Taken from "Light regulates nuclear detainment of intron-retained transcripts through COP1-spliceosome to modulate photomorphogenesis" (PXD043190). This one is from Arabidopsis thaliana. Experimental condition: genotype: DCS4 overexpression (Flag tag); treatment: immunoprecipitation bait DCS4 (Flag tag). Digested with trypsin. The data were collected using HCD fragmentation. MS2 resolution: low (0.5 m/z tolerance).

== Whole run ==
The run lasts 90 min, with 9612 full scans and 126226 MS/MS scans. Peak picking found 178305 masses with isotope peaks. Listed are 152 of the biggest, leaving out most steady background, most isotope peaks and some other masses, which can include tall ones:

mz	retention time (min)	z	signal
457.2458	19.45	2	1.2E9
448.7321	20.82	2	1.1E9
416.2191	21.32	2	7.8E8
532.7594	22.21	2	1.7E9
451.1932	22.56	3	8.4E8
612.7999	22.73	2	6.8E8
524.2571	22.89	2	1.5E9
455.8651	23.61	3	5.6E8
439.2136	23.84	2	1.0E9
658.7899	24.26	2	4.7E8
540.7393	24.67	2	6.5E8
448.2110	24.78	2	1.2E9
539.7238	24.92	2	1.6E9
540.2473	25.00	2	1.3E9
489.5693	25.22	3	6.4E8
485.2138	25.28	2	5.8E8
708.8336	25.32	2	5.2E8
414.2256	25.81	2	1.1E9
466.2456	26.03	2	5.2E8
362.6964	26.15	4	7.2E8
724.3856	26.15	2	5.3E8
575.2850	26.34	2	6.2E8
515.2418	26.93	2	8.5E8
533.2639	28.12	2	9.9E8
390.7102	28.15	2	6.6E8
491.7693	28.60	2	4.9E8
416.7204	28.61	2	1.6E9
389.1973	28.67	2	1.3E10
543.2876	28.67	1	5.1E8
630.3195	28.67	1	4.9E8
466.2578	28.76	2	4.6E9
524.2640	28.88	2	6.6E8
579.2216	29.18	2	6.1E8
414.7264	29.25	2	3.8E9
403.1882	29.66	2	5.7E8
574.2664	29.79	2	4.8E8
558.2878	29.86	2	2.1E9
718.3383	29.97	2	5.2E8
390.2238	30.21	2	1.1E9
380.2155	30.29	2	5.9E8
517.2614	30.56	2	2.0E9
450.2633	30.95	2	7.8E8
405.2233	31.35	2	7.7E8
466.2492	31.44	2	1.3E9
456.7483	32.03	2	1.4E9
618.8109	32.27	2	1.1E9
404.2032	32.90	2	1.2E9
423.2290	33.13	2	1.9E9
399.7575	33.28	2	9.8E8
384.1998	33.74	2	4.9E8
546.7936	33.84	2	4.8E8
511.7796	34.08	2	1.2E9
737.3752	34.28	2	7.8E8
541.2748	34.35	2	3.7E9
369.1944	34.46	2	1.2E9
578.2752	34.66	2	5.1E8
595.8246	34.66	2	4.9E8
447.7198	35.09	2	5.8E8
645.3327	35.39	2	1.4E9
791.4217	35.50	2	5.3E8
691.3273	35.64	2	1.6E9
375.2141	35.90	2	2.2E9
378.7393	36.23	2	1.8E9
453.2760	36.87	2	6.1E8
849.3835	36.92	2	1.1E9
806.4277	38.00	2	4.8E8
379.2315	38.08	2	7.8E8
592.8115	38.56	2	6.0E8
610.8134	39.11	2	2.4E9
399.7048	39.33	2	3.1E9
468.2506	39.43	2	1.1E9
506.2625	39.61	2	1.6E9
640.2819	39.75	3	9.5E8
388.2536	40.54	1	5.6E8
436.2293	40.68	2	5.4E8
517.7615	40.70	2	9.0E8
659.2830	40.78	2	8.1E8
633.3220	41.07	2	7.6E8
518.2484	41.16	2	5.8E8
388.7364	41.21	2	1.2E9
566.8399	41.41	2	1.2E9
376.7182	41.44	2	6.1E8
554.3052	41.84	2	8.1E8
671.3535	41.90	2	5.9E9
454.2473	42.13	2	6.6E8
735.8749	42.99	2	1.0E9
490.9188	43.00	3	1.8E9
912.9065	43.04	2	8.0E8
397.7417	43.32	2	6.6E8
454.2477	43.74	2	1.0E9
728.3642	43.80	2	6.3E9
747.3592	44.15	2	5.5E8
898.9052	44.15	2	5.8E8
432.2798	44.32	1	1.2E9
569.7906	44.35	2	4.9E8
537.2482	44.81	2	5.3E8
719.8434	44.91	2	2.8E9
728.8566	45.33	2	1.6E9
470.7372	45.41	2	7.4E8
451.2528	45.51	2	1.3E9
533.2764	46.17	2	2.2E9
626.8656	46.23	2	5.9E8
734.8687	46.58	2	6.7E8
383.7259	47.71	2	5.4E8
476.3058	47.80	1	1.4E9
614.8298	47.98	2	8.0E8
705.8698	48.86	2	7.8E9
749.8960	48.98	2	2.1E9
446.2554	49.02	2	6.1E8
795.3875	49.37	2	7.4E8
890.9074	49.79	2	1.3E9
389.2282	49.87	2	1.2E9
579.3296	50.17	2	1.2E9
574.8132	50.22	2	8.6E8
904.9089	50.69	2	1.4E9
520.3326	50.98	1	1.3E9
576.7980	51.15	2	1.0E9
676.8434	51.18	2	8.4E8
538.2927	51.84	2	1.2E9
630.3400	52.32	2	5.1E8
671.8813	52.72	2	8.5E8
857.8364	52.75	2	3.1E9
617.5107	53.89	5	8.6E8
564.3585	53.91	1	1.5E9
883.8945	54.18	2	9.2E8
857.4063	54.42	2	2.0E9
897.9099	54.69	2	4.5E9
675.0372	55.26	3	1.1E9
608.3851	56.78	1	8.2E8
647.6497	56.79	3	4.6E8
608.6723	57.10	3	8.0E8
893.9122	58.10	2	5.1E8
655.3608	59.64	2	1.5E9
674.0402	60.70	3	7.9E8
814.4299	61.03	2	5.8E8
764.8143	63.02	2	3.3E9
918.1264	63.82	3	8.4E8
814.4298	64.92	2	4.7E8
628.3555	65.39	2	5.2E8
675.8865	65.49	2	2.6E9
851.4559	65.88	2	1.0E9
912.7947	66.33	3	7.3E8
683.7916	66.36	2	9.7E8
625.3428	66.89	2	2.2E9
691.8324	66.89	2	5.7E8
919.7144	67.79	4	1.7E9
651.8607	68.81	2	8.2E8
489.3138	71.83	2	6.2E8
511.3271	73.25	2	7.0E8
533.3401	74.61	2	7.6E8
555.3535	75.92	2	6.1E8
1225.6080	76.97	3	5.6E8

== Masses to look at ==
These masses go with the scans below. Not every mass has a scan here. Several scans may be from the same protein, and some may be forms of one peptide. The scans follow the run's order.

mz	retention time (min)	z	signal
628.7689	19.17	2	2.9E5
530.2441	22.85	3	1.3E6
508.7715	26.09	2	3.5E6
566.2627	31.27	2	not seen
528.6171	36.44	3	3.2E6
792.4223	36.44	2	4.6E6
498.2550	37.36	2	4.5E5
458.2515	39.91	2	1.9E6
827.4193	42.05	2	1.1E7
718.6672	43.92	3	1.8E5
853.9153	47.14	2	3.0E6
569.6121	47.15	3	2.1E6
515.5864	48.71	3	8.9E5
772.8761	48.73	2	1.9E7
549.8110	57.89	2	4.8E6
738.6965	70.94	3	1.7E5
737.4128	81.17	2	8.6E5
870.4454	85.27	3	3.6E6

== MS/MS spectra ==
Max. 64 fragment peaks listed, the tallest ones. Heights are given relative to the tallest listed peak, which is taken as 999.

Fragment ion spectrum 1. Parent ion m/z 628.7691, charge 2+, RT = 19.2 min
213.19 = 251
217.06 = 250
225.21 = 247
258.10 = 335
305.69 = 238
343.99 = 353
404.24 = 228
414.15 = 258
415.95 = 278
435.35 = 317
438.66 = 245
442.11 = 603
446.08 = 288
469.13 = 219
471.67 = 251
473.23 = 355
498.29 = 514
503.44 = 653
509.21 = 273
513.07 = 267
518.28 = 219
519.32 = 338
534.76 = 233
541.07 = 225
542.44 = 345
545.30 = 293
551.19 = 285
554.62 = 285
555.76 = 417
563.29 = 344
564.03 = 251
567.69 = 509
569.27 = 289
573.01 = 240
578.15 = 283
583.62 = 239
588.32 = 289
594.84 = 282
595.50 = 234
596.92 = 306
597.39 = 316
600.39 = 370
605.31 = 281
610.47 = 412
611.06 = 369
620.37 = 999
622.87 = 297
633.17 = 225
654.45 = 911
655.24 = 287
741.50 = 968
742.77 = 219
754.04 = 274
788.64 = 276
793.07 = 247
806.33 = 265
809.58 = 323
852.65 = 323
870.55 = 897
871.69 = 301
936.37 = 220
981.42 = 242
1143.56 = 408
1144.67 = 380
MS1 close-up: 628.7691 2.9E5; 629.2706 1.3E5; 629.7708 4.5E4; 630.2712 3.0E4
Peptide matches:
#1 LGSEESSGSM[+15.9949]EK (prob. 98%)
Source protein: Myosin-1 (VIII-1, Q9LHE9)
Annotation: {"y6": 654.45, "y7": 741.50, "y8": 870.55, "y11": 1143.56, "b5-H2O": 498.29, "y8+i": 871.69}

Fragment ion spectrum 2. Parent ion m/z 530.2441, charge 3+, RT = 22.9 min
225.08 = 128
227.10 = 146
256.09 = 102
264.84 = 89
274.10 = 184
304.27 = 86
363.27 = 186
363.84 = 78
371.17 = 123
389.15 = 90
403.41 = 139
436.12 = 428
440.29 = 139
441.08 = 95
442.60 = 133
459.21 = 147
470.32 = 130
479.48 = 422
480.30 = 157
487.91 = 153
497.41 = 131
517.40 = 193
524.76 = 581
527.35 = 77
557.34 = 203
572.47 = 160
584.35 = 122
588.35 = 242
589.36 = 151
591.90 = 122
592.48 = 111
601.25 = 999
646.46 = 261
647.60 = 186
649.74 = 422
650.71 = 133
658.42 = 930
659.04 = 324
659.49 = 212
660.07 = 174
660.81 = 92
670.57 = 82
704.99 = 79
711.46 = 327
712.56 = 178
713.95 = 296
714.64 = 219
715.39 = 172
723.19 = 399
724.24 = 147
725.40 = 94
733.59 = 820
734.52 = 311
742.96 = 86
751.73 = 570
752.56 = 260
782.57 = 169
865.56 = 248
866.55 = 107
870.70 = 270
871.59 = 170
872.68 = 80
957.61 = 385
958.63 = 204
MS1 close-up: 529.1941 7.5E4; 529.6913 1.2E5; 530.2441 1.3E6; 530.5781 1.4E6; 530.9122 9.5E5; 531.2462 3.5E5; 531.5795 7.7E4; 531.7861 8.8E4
Peptide matches:
#1 SGEDGSVSHSGSVVER (prob. 99%)
Source protein: Nuclear poly(A) polymerase 4 (PAPS4, Q8VYW1)
Annotation: {"y2": 304.27, "y3": 403.41, "y6": 646.46, "y7": 733.59, "y8": 870.70, "y8(2+)": 436.12, "y9": 957.61, "y9(2+)": 479.48, "y12(2+)": 601.25, "y13(2+)": 658.42, "y14(2+)": 723.19, "y15(2+)": 751.73, "b3": 274.10, "b4": 389.15, "b4-H2O": 371.17, "y11(2+) or y5-NH3": 572.47, "y7+i": 734.52, "y8+i": 871.59, "y9+i": 958.63}

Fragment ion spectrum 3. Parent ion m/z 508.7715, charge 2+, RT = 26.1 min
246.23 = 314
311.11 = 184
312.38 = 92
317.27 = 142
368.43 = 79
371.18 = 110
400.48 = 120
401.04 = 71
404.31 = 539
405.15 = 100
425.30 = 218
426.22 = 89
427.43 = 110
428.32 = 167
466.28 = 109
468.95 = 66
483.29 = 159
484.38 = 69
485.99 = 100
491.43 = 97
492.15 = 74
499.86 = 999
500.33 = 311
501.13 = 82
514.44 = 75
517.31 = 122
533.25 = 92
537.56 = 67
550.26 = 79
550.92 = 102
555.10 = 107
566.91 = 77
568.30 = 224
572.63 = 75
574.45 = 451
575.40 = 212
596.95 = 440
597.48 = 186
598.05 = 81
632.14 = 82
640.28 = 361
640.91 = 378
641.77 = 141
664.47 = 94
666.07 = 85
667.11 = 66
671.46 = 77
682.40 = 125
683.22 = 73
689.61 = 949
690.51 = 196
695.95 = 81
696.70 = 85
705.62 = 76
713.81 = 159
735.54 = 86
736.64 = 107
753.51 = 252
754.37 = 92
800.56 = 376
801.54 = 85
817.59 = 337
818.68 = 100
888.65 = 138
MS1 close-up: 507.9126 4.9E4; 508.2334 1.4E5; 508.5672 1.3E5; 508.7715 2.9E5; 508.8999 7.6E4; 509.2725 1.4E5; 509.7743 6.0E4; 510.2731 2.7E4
Peptide matches:
#1 QAQDGISAVK (prob. 99%)
Source protein: PYK10-binding protein 1 (PBP1, O04314) (or a close relative)
Annotation: {"y2": 246.23, "y3": 317.27, "y4": 404.31, "y5": 517.31, "y6": 574.45, "y7": 689.61, "y8": 817.59, "y9": 888.65, "y7-H2O": 671.46, "b4-H2O": 425.30, "b5-NH3": 483.29, "b7-H2O": 682.40, "b8-H2O": 753.51, "prec-H2O(2+)": 499.86, "y4+i": 405.15, "b5-NH3+i": 484.38, "y6+i": 575.40, "b7-H2O+i": 683.22, "y7+i": 690.51, "y8+i": 818.68}

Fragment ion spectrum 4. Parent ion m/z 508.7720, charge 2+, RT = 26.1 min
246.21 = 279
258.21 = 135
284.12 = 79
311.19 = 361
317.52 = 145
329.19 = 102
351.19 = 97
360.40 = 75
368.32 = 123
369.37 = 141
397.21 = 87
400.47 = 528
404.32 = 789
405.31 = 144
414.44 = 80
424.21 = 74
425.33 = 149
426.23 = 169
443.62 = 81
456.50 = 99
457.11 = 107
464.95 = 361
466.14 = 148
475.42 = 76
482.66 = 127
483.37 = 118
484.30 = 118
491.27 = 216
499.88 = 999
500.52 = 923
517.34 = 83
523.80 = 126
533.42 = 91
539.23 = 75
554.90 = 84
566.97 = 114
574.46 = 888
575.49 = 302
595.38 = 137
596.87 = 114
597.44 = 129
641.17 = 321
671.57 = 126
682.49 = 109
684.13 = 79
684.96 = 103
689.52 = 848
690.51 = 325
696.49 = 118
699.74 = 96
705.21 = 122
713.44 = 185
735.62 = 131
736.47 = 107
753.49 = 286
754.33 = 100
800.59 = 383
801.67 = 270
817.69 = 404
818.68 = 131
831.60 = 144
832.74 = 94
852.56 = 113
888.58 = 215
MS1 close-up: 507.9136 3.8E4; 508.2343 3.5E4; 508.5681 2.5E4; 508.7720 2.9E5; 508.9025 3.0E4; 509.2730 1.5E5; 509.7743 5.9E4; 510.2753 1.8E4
The same precursor as scan 3 and at about the same time. Shared peaks include scan 3's y2, y4, y5, y6, y7, y8 and y9.
Peptide matches:
#1 QAQDGISAVK (prob. 99%)
Source protein: PYK10-binding protein 1 (PBP1, O04314) (or a close relative)
Annotation: {"y2": 246.21, "y4": 404.32, "y5": 517.34, "y6": 574.46, "y7": 689.52, "y8": 817.69, "y9": 888.58, "b3-NH3": 311.19, "b4-H2O": 425.33, "b4-NH3": 426.23, "b5-NH3": 483.37, "b6-H2O": 595.38, "b7-H2O": 682.49, "b8-H2O": 753.49, "b9-H2O": 852.56, "prec-H2O(2+)": 499.88, "y4+i": 405.31, "y6+i": 575.49, "y7+i": 690.51, "b8-H2O+i": 754.33, "y8+i": 818.68}

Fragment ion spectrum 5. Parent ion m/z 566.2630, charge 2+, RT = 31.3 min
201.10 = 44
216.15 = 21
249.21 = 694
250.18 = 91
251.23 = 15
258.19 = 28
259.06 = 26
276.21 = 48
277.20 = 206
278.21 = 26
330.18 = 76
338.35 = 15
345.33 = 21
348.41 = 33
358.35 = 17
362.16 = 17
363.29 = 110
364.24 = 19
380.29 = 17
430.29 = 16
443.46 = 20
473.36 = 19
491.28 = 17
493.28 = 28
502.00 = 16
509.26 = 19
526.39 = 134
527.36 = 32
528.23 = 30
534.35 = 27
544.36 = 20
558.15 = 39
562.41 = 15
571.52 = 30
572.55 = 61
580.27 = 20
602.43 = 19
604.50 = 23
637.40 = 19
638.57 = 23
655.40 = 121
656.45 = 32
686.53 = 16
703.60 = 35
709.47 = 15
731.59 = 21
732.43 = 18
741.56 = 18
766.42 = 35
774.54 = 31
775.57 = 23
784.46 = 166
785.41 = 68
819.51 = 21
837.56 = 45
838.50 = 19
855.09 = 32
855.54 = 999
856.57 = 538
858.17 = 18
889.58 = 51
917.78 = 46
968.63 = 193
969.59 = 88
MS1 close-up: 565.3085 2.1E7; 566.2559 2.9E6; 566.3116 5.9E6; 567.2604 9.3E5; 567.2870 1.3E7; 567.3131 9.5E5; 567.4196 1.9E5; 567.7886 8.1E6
Peptide matches:
#1 YLAEEYSEK (prob. 99%)
Source protein: Glutathione S-transferase F8, chloroplastic (GSTF8, Q96266)
Annotation: {"y2": 276.21, "y3": 363.29, "y4": 526.39, "y5": 655.40, "y6": 784.46, "y7": 855.54, "y8": 968.63, "b2": 277.20, "b3": 348.41, "y2-H2O": 258.19, "y3-H2O": 345.33, "y6-H2O": 766.42, "y7-H2O": 837.56, "b3-H2O": 330.18, "a2": 249.21, "y3+i": 364.24, "y4+i": 527.36, "y5+i": 656.45, "y6+i": 785.41, "y8+i": 969.59}

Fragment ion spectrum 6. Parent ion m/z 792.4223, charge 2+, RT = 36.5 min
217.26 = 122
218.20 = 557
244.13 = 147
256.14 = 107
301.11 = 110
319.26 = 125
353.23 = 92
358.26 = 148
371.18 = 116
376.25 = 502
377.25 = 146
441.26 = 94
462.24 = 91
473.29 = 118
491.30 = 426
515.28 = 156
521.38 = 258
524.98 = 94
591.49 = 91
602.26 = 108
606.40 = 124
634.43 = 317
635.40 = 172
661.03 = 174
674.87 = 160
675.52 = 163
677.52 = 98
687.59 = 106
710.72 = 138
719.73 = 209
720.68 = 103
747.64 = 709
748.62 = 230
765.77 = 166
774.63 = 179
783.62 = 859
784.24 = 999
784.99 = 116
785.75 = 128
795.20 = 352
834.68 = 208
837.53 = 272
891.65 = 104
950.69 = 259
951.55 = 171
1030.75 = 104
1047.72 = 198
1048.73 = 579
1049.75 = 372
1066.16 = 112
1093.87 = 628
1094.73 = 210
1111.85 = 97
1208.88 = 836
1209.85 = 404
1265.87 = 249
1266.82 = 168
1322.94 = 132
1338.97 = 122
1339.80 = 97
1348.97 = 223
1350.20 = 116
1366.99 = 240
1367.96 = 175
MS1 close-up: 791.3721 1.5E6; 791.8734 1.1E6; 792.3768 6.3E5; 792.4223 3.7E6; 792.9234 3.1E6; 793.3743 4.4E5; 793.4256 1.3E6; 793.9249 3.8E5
Peptide matches:
#1 RGPPLIISGSDDGTAK (prob. 99%)
Source protein: At2g43770 (At2g43770, O22826)
Annotation: {"y2": 218.20, "y3": 319.26, "y4": 376.25, "y5": 491.30, "y6": 606.40, "y9": 837.53, "y10": 950.69, "b5": 521.38, "b6": 634.43, "b7": 747.64, "b8": 834.68, "b9": 891.65, "b11": 1093.87, "b12": 1208.88, "b13": 1265.87, "b14": 1366.99, "b14-H2O": 1348.97, "a7 or b15(2+)": 719.73, "prec-H2O(2+)": 783.62, "y4+i": 377.25, "b6+i": 635.40, "b7+i": 748.62, "y10+i": 951.55, "b11+i": 1094.73, "b12+i": 1209.85, "b13+i": 1266.82, "b14+i": 1367.96}

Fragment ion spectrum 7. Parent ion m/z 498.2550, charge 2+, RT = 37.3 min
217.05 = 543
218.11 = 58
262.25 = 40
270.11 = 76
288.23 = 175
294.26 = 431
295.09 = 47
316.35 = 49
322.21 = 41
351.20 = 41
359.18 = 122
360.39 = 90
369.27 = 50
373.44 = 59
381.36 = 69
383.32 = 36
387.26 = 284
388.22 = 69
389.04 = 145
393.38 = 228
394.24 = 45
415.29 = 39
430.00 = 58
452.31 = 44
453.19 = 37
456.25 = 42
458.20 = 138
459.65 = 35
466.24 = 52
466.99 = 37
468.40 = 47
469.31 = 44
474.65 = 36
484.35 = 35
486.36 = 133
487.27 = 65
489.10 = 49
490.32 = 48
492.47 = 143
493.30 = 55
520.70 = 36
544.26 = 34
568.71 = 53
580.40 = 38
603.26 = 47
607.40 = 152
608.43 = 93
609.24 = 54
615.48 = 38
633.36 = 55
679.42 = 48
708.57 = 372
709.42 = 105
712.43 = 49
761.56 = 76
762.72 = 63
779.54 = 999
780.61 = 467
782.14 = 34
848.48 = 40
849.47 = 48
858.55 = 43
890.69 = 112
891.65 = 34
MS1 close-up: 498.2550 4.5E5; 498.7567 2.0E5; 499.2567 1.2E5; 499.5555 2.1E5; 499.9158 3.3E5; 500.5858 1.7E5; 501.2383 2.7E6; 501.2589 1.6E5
Peptide matches:
#1 SEATDVVFK (prob. 99%)
Source protein: hypothetical protein (AT9943_LOCUS5214, A0A7G2E6L3)
Annotation: {"y2": 294.26, "y3": 393.38, "y4": 492.47, "y5": 607.40, "y6": 708.57, "y7": 779.54, "b2": 217.05, "b3": 288.23, "b8": 849.47, "y7-H2O": 761.56, "b5-H2O": 486.36, "y3+i": 394.24, "y4+i": 493.30, "y6+i": 709.42, "y7+i": 780.61}

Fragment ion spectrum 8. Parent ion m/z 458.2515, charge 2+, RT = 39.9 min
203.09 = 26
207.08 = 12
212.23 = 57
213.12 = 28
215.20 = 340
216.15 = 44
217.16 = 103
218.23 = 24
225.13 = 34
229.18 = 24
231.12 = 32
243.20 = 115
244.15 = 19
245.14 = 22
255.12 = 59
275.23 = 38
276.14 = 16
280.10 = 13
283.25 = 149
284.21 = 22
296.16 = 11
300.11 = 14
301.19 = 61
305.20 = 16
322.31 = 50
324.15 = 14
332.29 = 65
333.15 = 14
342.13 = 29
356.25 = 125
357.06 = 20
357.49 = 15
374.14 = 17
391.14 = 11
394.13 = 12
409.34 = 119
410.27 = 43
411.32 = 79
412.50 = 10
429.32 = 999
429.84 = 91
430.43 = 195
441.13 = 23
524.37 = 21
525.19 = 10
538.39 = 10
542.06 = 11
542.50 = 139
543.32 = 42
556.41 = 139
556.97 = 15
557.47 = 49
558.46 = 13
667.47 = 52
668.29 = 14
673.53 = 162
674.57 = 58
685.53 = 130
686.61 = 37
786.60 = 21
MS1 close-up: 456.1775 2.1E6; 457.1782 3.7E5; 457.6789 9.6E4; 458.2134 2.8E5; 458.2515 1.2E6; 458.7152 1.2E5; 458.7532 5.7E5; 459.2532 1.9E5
Peptide matches: unidentified

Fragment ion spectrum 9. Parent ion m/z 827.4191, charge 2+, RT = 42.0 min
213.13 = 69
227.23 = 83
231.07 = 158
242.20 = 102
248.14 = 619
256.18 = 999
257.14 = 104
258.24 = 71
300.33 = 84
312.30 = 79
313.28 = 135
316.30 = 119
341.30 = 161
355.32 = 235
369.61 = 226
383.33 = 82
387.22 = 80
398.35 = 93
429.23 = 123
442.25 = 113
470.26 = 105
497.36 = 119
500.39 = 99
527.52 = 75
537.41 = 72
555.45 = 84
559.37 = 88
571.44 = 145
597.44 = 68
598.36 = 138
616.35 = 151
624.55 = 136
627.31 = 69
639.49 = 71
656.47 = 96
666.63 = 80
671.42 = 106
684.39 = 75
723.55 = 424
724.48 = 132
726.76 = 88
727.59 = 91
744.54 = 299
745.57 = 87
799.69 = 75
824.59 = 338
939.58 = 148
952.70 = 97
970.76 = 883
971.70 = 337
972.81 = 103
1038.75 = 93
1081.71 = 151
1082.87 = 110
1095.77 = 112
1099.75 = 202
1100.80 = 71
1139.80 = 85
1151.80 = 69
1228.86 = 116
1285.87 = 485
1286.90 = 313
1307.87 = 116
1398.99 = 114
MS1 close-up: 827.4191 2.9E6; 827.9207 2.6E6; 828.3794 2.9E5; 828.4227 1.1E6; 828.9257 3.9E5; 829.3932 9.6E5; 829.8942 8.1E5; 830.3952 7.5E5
Peptide matches:
#1 ALALGEEPEKGPDVTQ (prob. 99%)
Source protein: Plant UBX domain-containing protein 10 (PUX10, Q9M0N1)
Annotation: {"y2": 248.14, "y5": 559.37, "y6": 616.35, "y7": 744.54, "y9": 970.76, "y10": 1099.75, "y11": 1228.86, "y12": 1285.87, "y13": 1398.99, "b3": 256.18, "b4": 369.61, "b6": 555.45, "b7": 684.39, "b10": 1038.75, "b11": 1095.77, "b13": 1307.87, "y6-H2O": 598.36, "y7-NH3": 727.59, "y9-H2O": 952.70, "y10-H2O": 1081.71, "b6-H2O": 537.41, "b7-H2O": 666.63, "a4": 341.30, "a5": 398.35, "a6": 527.52, "a7": 656.47, "y7+i": 745.57, "y9+i": 971.70, "y10-H2O+i": 1082.87, "y10+i": 1100.80, "y12+i": 1286.90}

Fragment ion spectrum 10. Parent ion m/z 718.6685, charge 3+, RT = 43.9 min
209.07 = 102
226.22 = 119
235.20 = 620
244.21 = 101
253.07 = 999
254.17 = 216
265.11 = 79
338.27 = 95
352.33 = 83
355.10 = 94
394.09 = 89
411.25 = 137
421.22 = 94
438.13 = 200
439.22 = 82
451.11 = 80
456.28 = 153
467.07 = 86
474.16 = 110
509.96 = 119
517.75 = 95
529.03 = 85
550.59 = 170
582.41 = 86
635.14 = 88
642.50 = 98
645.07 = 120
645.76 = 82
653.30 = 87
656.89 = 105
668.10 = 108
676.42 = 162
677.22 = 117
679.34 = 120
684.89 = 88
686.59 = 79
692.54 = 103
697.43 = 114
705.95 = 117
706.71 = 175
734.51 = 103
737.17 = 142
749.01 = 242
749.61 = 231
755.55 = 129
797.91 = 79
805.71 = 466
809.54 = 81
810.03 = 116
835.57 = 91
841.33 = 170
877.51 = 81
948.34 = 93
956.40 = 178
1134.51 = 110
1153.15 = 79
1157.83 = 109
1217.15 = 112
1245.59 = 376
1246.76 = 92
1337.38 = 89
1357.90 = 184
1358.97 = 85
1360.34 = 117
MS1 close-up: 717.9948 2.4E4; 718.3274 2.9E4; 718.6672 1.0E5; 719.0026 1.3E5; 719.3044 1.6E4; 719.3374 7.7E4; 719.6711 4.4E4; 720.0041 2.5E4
Peptide matches:
#1 ENETALSGPRPM[+15.9949]EWSTVPH (prob. 70%)
#2 ENETALSGPRPMEW[+15.9949]STVPH (prob. 5%)
Source protein: At2g43770 (At2g43770, O22826), if the peptide is right
Annotation (best match): {"y2": 253.07, "y3": 352.33, "y9(2+)": 550.59, "y13(2+)": 749.01, "y14(2+)": 805.71, "y15(2+)": 841.33, "y17(2+)": 956.40, "b2": 244.21, "b4": 474.16, "y2-H2O": 235.20, "b3-H2O": 355.10, "b11-H2O": 1134.51}

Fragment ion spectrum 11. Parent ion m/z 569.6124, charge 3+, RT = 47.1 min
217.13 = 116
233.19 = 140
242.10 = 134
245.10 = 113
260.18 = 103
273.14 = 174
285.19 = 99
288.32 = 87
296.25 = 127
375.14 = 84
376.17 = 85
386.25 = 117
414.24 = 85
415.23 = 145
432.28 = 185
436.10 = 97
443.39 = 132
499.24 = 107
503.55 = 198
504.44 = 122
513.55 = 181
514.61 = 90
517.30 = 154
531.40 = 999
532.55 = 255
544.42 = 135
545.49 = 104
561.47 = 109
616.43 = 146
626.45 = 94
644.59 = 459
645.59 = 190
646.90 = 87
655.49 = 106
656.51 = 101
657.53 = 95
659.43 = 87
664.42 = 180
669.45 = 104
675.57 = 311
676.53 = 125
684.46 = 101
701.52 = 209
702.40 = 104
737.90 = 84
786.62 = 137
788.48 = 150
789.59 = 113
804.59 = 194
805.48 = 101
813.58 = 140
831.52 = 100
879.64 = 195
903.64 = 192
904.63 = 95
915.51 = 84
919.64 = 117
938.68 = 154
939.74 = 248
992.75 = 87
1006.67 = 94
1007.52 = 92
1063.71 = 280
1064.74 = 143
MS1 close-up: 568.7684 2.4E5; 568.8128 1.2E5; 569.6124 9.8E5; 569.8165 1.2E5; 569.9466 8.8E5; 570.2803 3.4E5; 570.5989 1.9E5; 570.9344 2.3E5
Peptide matches:
#1 KTSDVIGSDEGTHFTL (prob. 99%)
Source protein: PYK10-binding protein 1 (PBP1, O04314)
Annotation: {"y2": 233.19, "y6": 675.57, "y7": 804.59, "y8": 919.64, "y9": 1006.67, "y10": 1063.71, "b4": 432.28, "b5": 531.40, "b6": 644.59, "b7": 701.52, "b9": 903.64, "b13(2+)": 664.42, "b14(2+)": 737.90, "b4-H2O": 414.24, "b6-H2O": 626.45, "b7-NH3": 684.46, "b8 or b15(2+)": 788.48, "b6+i": 645.59, "y6+i": 676.53, "b7+i": 702.40, "y7+i": 805.48, "b9+i": 904.63, "y10+i": 1064.74}

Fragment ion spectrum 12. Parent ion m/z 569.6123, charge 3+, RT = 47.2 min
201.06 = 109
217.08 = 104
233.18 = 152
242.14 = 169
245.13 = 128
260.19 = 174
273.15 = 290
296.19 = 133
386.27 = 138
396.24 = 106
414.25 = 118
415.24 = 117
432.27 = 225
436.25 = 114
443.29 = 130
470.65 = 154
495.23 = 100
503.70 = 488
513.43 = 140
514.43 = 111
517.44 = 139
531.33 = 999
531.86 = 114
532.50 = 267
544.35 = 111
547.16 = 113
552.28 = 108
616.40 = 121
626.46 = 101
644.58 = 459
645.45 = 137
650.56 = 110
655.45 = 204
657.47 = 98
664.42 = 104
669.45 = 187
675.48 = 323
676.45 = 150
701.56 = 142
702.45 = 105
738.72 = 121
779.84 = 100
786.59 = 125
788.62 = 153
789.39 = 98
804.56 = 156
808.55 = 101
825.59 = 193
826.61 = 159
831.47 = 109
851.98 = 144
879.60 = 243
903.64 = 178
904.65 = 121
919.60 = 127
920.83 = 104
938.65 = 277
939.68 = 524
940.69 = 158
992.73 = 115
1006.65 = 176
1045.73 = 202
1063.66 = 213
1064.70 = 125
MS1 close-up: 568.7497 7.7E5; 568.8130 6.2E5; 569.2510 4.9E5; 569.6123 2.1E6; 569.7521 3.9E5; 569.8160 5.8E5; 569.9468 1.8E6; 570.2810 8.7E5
Same precursor as scan 11 and at about the same time. Recurring here: that scan's b9, b13(2+), y2, y6, y7, y8, y9 and y10.
Peptide matches:
#1 KTSDVIGSDEGTHFTL (prob. 99%)
Source protein: PYK10-binding protein 1 (PBP1, O04314)
Annotation: {"y2": 233.18, "y4": 517.44, "y6": 675.48, "y7": 804.56, "y8": 919.60, "y9": 1006.65, "y9(2+)": 503.70, "y10": 1063.66, "b5": 531.33, "b6": 644.58, "b7": 701.56, "b9": 903.64, "b13(2+)": 664.42, "y6-H2O": 657.47, "y7-H2O": 786.59, "b5-H2O": 513.43, "b8 or b15(2+)": 788.62, "b6+i": 645.45, "y6+i": 676.45, "b9+i": 904.65, "y10+i": 1064.70}

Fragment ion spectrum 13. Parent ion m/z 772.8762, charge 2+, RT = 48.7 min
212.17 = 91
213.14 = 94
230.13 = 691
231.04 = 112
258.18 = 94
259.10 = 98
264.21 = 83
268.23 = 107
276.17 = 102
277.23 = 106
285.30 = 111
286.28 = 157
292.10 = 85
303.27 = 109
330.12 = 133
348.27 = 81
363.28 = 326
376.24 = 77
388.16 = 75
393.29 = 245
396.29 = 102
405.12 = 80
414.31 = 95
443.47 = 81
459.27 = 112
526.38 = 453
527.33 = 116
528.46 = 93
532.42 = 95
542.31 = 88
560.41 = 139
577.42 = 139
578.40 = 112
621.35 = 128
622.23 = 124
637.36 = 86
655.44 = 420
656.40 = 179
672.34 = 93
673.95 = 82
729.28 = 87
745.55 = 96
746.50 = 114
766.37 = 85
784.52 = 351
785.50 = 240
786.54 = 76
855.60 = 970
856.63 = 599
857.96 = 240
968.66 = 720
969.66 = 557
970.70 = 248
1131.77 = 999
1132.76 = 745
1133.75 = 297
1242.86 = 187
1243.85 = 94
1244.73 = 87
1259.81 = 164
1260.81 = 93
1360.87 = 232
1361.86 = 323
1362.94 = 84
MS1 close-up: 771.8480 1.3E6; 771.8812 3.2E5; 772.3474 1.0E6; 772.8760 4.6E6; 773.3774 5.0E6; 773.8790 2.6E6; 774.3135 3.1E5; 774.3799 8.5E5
Against scan 5, this peptide measures about 413.23 Da heavier. Recurring here: that scan's y2, y3, y4, y5, y6, y7 and y8.
Peptide matches:
#1 AITQYLAEEYSEK (prob. 99%)
Source protein: Glutathione S-transferase F8, chloroplastic (GSTF8, Q96266)
Annotation: {"y2": 276.17, "y3": 363.28, "y4": 526.38, "y5": 655.44, "y6": 784.52, "y7": 855.60, "y8": 968.66, "y9": 1131.77, "y10": 1259.81, "y11": 1360.87, "b3": 286.28, "b4": 414.31, "b5": 577.42, "y5-H2O": 637.36, "b3-H2O": 268.23, "b4-H2O": 396.29, "b5-NH3": 560.41, "a3 or y2-H2O": 258.18, "y4+i": 527.33, "y5+i": 656.40, "y7+i": 856.63, "y8+i": 969.66, "y9+i": 1132.76, "y10+i": 1260.81}

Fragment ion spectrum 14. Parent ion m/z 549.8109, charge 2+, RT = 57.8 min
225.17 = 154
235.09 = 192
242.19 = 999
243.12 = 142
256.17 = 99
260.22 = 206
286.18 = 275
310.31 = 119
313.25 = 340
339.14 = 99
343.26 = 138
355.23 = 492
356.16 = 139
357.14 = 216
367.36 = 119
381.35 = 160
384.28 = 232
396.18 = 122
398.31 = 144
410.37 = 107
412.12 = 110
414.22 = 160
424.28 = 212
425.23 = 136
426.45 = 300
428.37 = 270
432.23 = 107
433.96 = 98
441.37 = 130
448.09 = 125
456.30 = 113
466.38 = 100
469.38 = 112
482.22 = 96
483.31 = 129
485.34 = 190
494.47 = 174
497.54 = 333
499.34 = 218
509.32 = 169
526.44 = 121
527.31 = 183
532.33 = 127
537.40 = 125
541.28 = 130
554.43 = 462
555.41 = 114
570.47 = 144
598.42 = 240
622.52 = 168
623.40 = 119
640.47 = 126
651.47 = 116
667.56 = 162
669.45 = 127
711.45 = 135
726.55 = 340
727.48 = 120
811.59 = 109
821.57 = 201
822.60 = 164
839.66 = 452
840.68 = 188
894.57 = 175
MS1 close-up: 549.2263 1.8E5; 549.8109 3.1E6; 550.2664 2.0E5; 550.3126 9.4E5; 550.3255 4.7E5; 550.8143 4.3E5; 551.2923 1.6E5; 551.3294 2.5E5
Peptide matches:
#1 IQLAAGIDGIQ (prob. 98%)
Source protein: PYK10-binding protein 1 (PBP1, O04314)
Annotation: {"y2": 260.22, "y4": 432.23, "b2": 242.19, "b3": 355.23, "b4": 426.45, "b5": 497.54, "b6": 554.43, "b7": 667.56, "b9": 839.66, "b2-NH3": 225.17, "b6-NH3": 537.40, "b9-H2O": 821.57, "a4": 398.31, "b3+i": 356.16, "b6+i": 555.41, "b9+i": 840.68}

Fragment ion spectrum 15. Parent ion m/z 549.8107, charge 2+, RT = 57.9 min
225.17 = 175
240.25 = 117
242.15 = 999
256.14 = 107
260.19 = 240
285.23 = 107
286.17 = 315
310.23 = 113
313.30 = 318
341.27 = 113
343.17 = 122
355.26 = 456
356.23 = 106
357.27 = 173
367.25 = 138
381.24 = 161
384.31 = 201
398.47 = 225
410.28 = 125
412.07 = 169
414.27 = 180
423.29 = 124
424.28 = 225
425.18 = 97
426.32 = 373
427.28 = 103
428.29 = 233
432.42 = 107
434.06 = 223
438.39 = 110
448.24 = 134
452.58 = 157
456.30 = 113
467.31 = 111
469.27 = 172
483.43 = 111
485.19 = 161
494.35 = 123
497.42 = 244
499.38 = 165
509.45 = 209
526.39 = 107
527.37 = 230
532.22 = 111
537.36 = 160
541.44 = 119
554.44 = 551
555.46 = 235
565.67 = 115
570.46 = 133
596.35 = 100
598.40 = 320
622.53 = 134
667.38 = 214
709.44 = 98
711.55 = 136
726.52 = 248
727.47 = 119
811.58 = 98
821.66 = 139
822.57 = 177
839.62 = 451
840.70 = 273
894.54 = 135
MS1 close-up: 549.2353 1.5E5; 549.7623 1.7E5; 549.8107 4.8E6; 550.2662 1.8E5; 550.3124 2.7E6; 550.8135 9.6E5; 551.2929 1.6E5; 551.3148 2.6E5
The same precursor as scan 14 and at about the same time. Shared peaks include scan 14's b2, b3, b4, b5, b6, b7, b9 and y2.
Peptide matches:
#1 IQLAAGIDGIQ (prob. 99%)
Source protein: PYK10-binding protein 1 (PBP1, O04314)
Annotation: {"y2": 260.19, "b2": 242.15, "b3": 355.26, "b4": 426.32, "b5": 497.42, "b6": 554.44, "b7": 667.38, "b9": 839.62, "y4-H2O": 414.27, "b2-NH3": 225.17, "b6-NH3": 537.36, "b3+i": 356.23, "b4+i": 427.28, "b6+i": 555.46, "b9+i": 840.70}

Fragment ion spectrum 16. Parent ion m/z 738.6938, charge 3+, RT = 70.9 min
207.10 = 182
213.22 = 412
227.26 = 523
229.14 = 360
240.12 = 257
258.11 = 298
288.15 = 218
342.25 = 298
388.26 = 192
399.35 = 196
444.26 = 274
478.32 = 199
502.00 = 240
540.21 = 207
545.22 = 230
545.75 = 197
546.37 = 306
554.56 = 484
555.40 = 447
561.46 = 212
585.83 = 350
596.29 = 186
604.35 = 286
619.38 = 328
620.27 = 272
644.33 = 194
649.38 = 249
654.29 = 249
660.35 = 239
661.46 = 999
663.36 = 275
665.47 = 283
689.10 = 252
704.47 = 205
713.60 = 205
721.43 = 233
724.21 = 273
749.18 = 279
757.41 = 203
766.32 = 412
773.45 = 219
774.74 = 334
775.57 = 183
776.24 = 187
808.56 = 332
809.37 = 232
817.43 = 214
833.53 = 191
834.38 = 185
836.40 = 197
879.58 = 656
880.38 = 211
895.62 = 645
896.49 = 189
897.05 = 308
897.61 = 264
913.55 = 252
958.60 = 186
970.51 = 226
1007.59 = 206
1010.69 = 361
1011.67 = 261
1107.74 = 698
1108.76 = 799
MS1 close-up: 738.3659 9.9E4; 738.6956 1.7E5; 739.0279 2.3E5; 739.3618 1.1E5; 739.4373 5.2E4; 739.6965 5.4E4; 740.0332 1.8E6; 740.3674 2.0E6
Peptide matches:
#1 VTGMETFLIDPDSFGSELQK (prob. 99%)
Source protein: hypothetical protein (AT9943_LOCUS5214, A0A7G2E6L3)
Annotation: {"y3": 388.26, "y5": 604.35, "y6": 661.46, "y7": 808.56, "y8": 895.62, "y9": 1010.69, "y16(2+)": 913.55, "y18(2+)": 1007.59, "b6": 619.38, "b7": 766.32, "b8": 879.58, "b12(2+)": 660.35, "y10(2+) or b10(2+)": 554.56, "y10 or b10": 1107.74, "y8+i": 896.49, "y9+i": 1011.67}

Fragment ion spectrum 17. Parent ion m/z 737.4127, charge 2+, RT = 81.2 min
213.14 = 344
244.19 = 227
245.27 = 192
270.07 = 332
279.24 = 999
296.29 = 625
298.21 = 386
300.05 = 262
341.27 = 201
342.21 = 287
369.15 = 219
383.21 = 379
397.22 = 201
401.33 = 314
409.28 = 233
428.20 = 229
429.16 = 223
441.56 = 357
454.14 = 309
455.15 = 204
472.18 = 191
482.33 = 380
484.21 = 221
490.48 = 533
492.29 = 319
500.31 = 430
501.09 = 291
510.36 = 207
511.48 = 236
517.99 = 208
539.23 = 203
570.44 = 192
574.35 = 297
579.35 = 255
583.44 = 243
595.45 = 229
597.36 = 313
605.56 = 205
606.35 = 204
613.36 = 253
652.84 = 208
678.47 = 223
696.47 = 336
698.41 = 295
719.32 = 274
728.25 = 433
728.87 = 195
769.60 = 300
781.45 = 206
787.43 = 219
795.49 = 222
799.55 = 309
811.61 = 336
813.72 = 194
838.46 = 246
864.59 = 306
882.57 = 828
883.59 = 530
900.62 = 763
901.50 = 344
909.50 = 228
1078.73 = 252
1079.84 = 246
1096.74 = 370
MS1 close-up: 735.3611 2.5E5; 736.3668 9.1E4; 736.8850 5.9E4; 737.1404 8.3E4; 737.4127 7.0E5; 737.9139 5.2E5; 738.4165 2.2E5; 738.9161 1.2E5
Peptide matches:
#1 LADTVLDATPVVIF (prob. 99%)
Source protein: Fasciclin-like arabinogalactan protein 8 (FLA8, O22126)
Annotation: {"y2": 279.24, "y5": 574.35, "b4": 401.33, "b5": 500.31, "b6": 613.36, "b8": 799.55, "b9": 900.62, "b11": 1096.74, "b4-H2O": 383.21, "b5-H2O": 482.33, "b6-H2O": 595.45, "b8-H2O": 781.45, "b9-H2O": 882.57, "b11-H2O": 1078.73, "prec-H2O(2+)": 728.25, "b9-H2O+i": 883.59, "b9+i": 901.50}

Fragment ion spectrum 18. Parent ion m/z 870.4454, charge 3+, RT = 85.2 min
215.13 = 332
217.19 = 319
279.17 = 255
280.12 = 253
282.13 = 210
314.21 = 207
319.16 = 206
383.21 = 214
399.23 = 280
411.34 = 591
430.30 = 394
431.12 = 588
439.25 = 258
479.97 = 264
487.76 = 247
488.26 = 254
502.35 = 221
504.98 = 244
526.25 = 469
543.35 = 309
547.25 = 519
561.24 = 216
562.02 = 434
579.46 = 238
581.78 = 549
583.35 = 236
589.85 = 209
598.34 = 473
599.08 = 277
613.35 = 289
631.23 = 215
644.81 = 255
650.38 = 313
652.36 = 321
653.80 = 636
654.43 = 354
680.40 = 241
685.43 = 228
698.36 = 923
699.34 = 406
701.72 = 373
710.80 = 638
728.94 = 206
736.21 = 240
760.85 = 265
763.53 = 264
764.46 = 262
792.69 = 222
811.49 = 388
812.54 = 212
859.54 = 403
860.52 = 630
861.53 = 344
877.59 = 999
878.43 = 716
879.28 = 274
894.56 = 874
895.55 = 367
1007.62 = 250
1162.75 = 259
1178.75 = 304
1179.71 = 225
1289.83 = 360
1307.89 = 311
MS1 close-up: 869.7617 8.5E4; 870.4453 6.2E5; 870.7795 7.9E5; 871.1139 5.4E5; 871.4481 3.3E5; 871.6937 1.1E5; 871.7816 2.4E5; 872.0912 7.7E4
Peptide matches:
#1 QEAHLALNPFGQIPALEDGDLTLF (prob. 90%)
Source protein: Glutathione S-transferase F8, chloroplastic (GSTF8, Q96266)
Annotation: {"y2": 279.17, "b5": 579.46, "b6": 650.38, "b7": 763.53, "b8": 877.59, "b8(2+)": 439.25, "b9(2+)": 488.26, "b11": 1178.75, "b11(2+)": 589.85, "b12(2+)": 653.80, "b13(2+)": 710.80, "b12-H2O(2+)": 644.81, "b5-H2O or b10(2+)": 561.24, "b8+i": 878.43, "b11+i": 1179.71}

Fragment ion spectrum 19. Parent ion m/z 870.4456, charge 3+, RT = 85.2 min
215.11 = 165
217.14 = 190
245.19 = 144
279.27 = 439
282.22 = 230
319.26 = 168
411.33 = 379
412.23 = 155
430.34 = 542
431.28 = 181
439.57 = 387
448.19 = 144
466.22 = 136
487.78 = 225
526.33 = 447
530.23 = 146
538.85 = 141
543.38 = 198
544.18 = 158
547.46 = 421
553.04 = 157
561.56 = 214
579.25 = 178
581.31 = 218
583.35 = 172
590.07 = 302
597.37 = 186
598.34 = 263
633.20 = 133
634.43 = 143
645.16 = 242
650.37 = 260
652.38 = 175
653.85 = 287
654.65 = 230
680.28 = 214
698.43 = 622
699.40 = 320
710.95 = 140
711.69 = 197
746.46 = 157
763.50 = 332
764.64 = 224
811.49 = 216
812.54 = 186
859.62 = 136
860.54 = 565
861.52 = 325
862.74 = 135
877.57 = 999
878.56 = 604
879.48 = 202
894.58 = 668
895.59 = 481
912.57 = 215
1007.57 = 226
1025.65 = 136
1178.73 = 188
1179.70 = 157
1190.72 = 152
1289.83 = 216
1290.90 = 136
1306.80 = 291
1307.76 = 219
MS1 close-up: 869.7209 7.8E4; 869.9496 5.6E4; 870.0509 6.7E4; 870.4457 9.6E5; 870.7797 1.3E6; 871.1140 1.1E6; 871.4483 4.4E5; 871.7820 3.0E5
Same precursor as scan 18 and at about the same time. The peaks in common include scan 18's b7, b8, b8(2+), b9(2+), b11, b11(2+), b12(2+) and y2.
Peptide matches:
#1 QEAHLALNPFGQIPALEDGDLTLF (prob. 90%)
Source protein: Glutathione S-transferase F8, chloroplastic (GSTF8, Q96266)
Annotation: {"y2": 279.27, "y11": 1190.72, "b4": 466.22, "b5": 579.25, "b6": 650.37, "b7": 763.50, "b8": 877.57, "b8(2+)": 439.57, "b9(2+)": 487.78, "b10(2+)": 561.56, "b11": 1178.73, "b11(2+)": 590.07, "b12": 1306.80, "b12(2+)": 653.85, "b4-H2O": 448.19, "b7-NH3": 746.46, "b8-NH3": 860.54, "b12-H2O(2+)": 645.16, "b8-NH3+i": 861.52, "b8+i": 878.56, "b11+i": 1179.70, "b12+i": 1307.76}

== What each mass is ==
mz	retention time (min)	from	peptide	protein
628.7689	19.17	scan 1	LGSEESSGSM[+15.9949]EK	VIII-1
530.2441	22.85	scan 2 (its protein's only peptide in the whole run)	SGEDGSVSHSGSVVER	PAPS4 (rests on one peptide)
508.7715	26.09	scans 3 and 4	QAQDGISAVK	PBP1 (or a close relative)
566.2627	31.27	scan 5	YLAEEYSEK	GSTF8
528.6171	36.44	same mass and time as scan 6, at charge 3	RGPPLIISGSDDGTAK	At2g43770 (O22826)
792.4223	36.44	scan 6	RGPPLIISGSDDGTAK	At2g43770 (O22826)
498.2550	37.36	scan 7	SEATDVVFK	hypothetical protein (A0A7G2E6L3)
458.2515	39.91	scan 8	unassigned	-
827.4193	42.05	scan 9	ALALGEEPEKGPDVTQ	PUX10
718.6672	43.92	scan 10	ENETALSGPRPM[+15.9949]EWSTVPH (uncertain)	At2g43770 (O22826), if the peptide is right
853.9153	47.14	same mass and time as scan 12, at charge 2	KTSDVIGSDEGTHFTL	PBP1
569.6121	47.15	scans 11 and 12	KTSDVIGSDEGTHFTL	PBP1
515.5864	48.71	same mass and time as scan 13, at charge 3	AITQYLAEEYSEK	GSTF8
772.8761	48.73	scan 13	AITQYLAEEYSEK	GSTF8
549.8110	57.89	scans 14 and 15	IQLAAGIDGIQ	PBP1
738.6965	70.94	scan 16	VTGMETFLIDPDSFGSELQK	hypothetical protein (A0A7G2E6L3)
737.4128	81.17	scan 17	LADTVLDATPVVIF	FLA8
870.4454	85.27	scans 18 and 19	QEAHLALNPFGQIPALEDGDLTLF	GSTF8

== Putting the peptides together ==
- Scans 3, 4, 11, 12, 14 and 15: 3 peptides of PYK10-binding protein 1 (PBP1, O04314). These scans cover residues 28-38, 100-115 and 181-190 of its 298 residues. 1 of the peptides could also come from a close relative.
- Scans 5, 13, 18 and 19: 3 peptides of Glutathione S-transferase F8, chloroplastic (GSTF8, Q96266). These scans cover residues 91-114 and 118-130 of its 263 residues.
- Scans 7 and 16: 2 peptides of hypothetical protein (AT9943_LOCUS5214, A0A7G2E6L3). These scans cover residues 1000-1008 and 1101-1120 of its 1172 residues.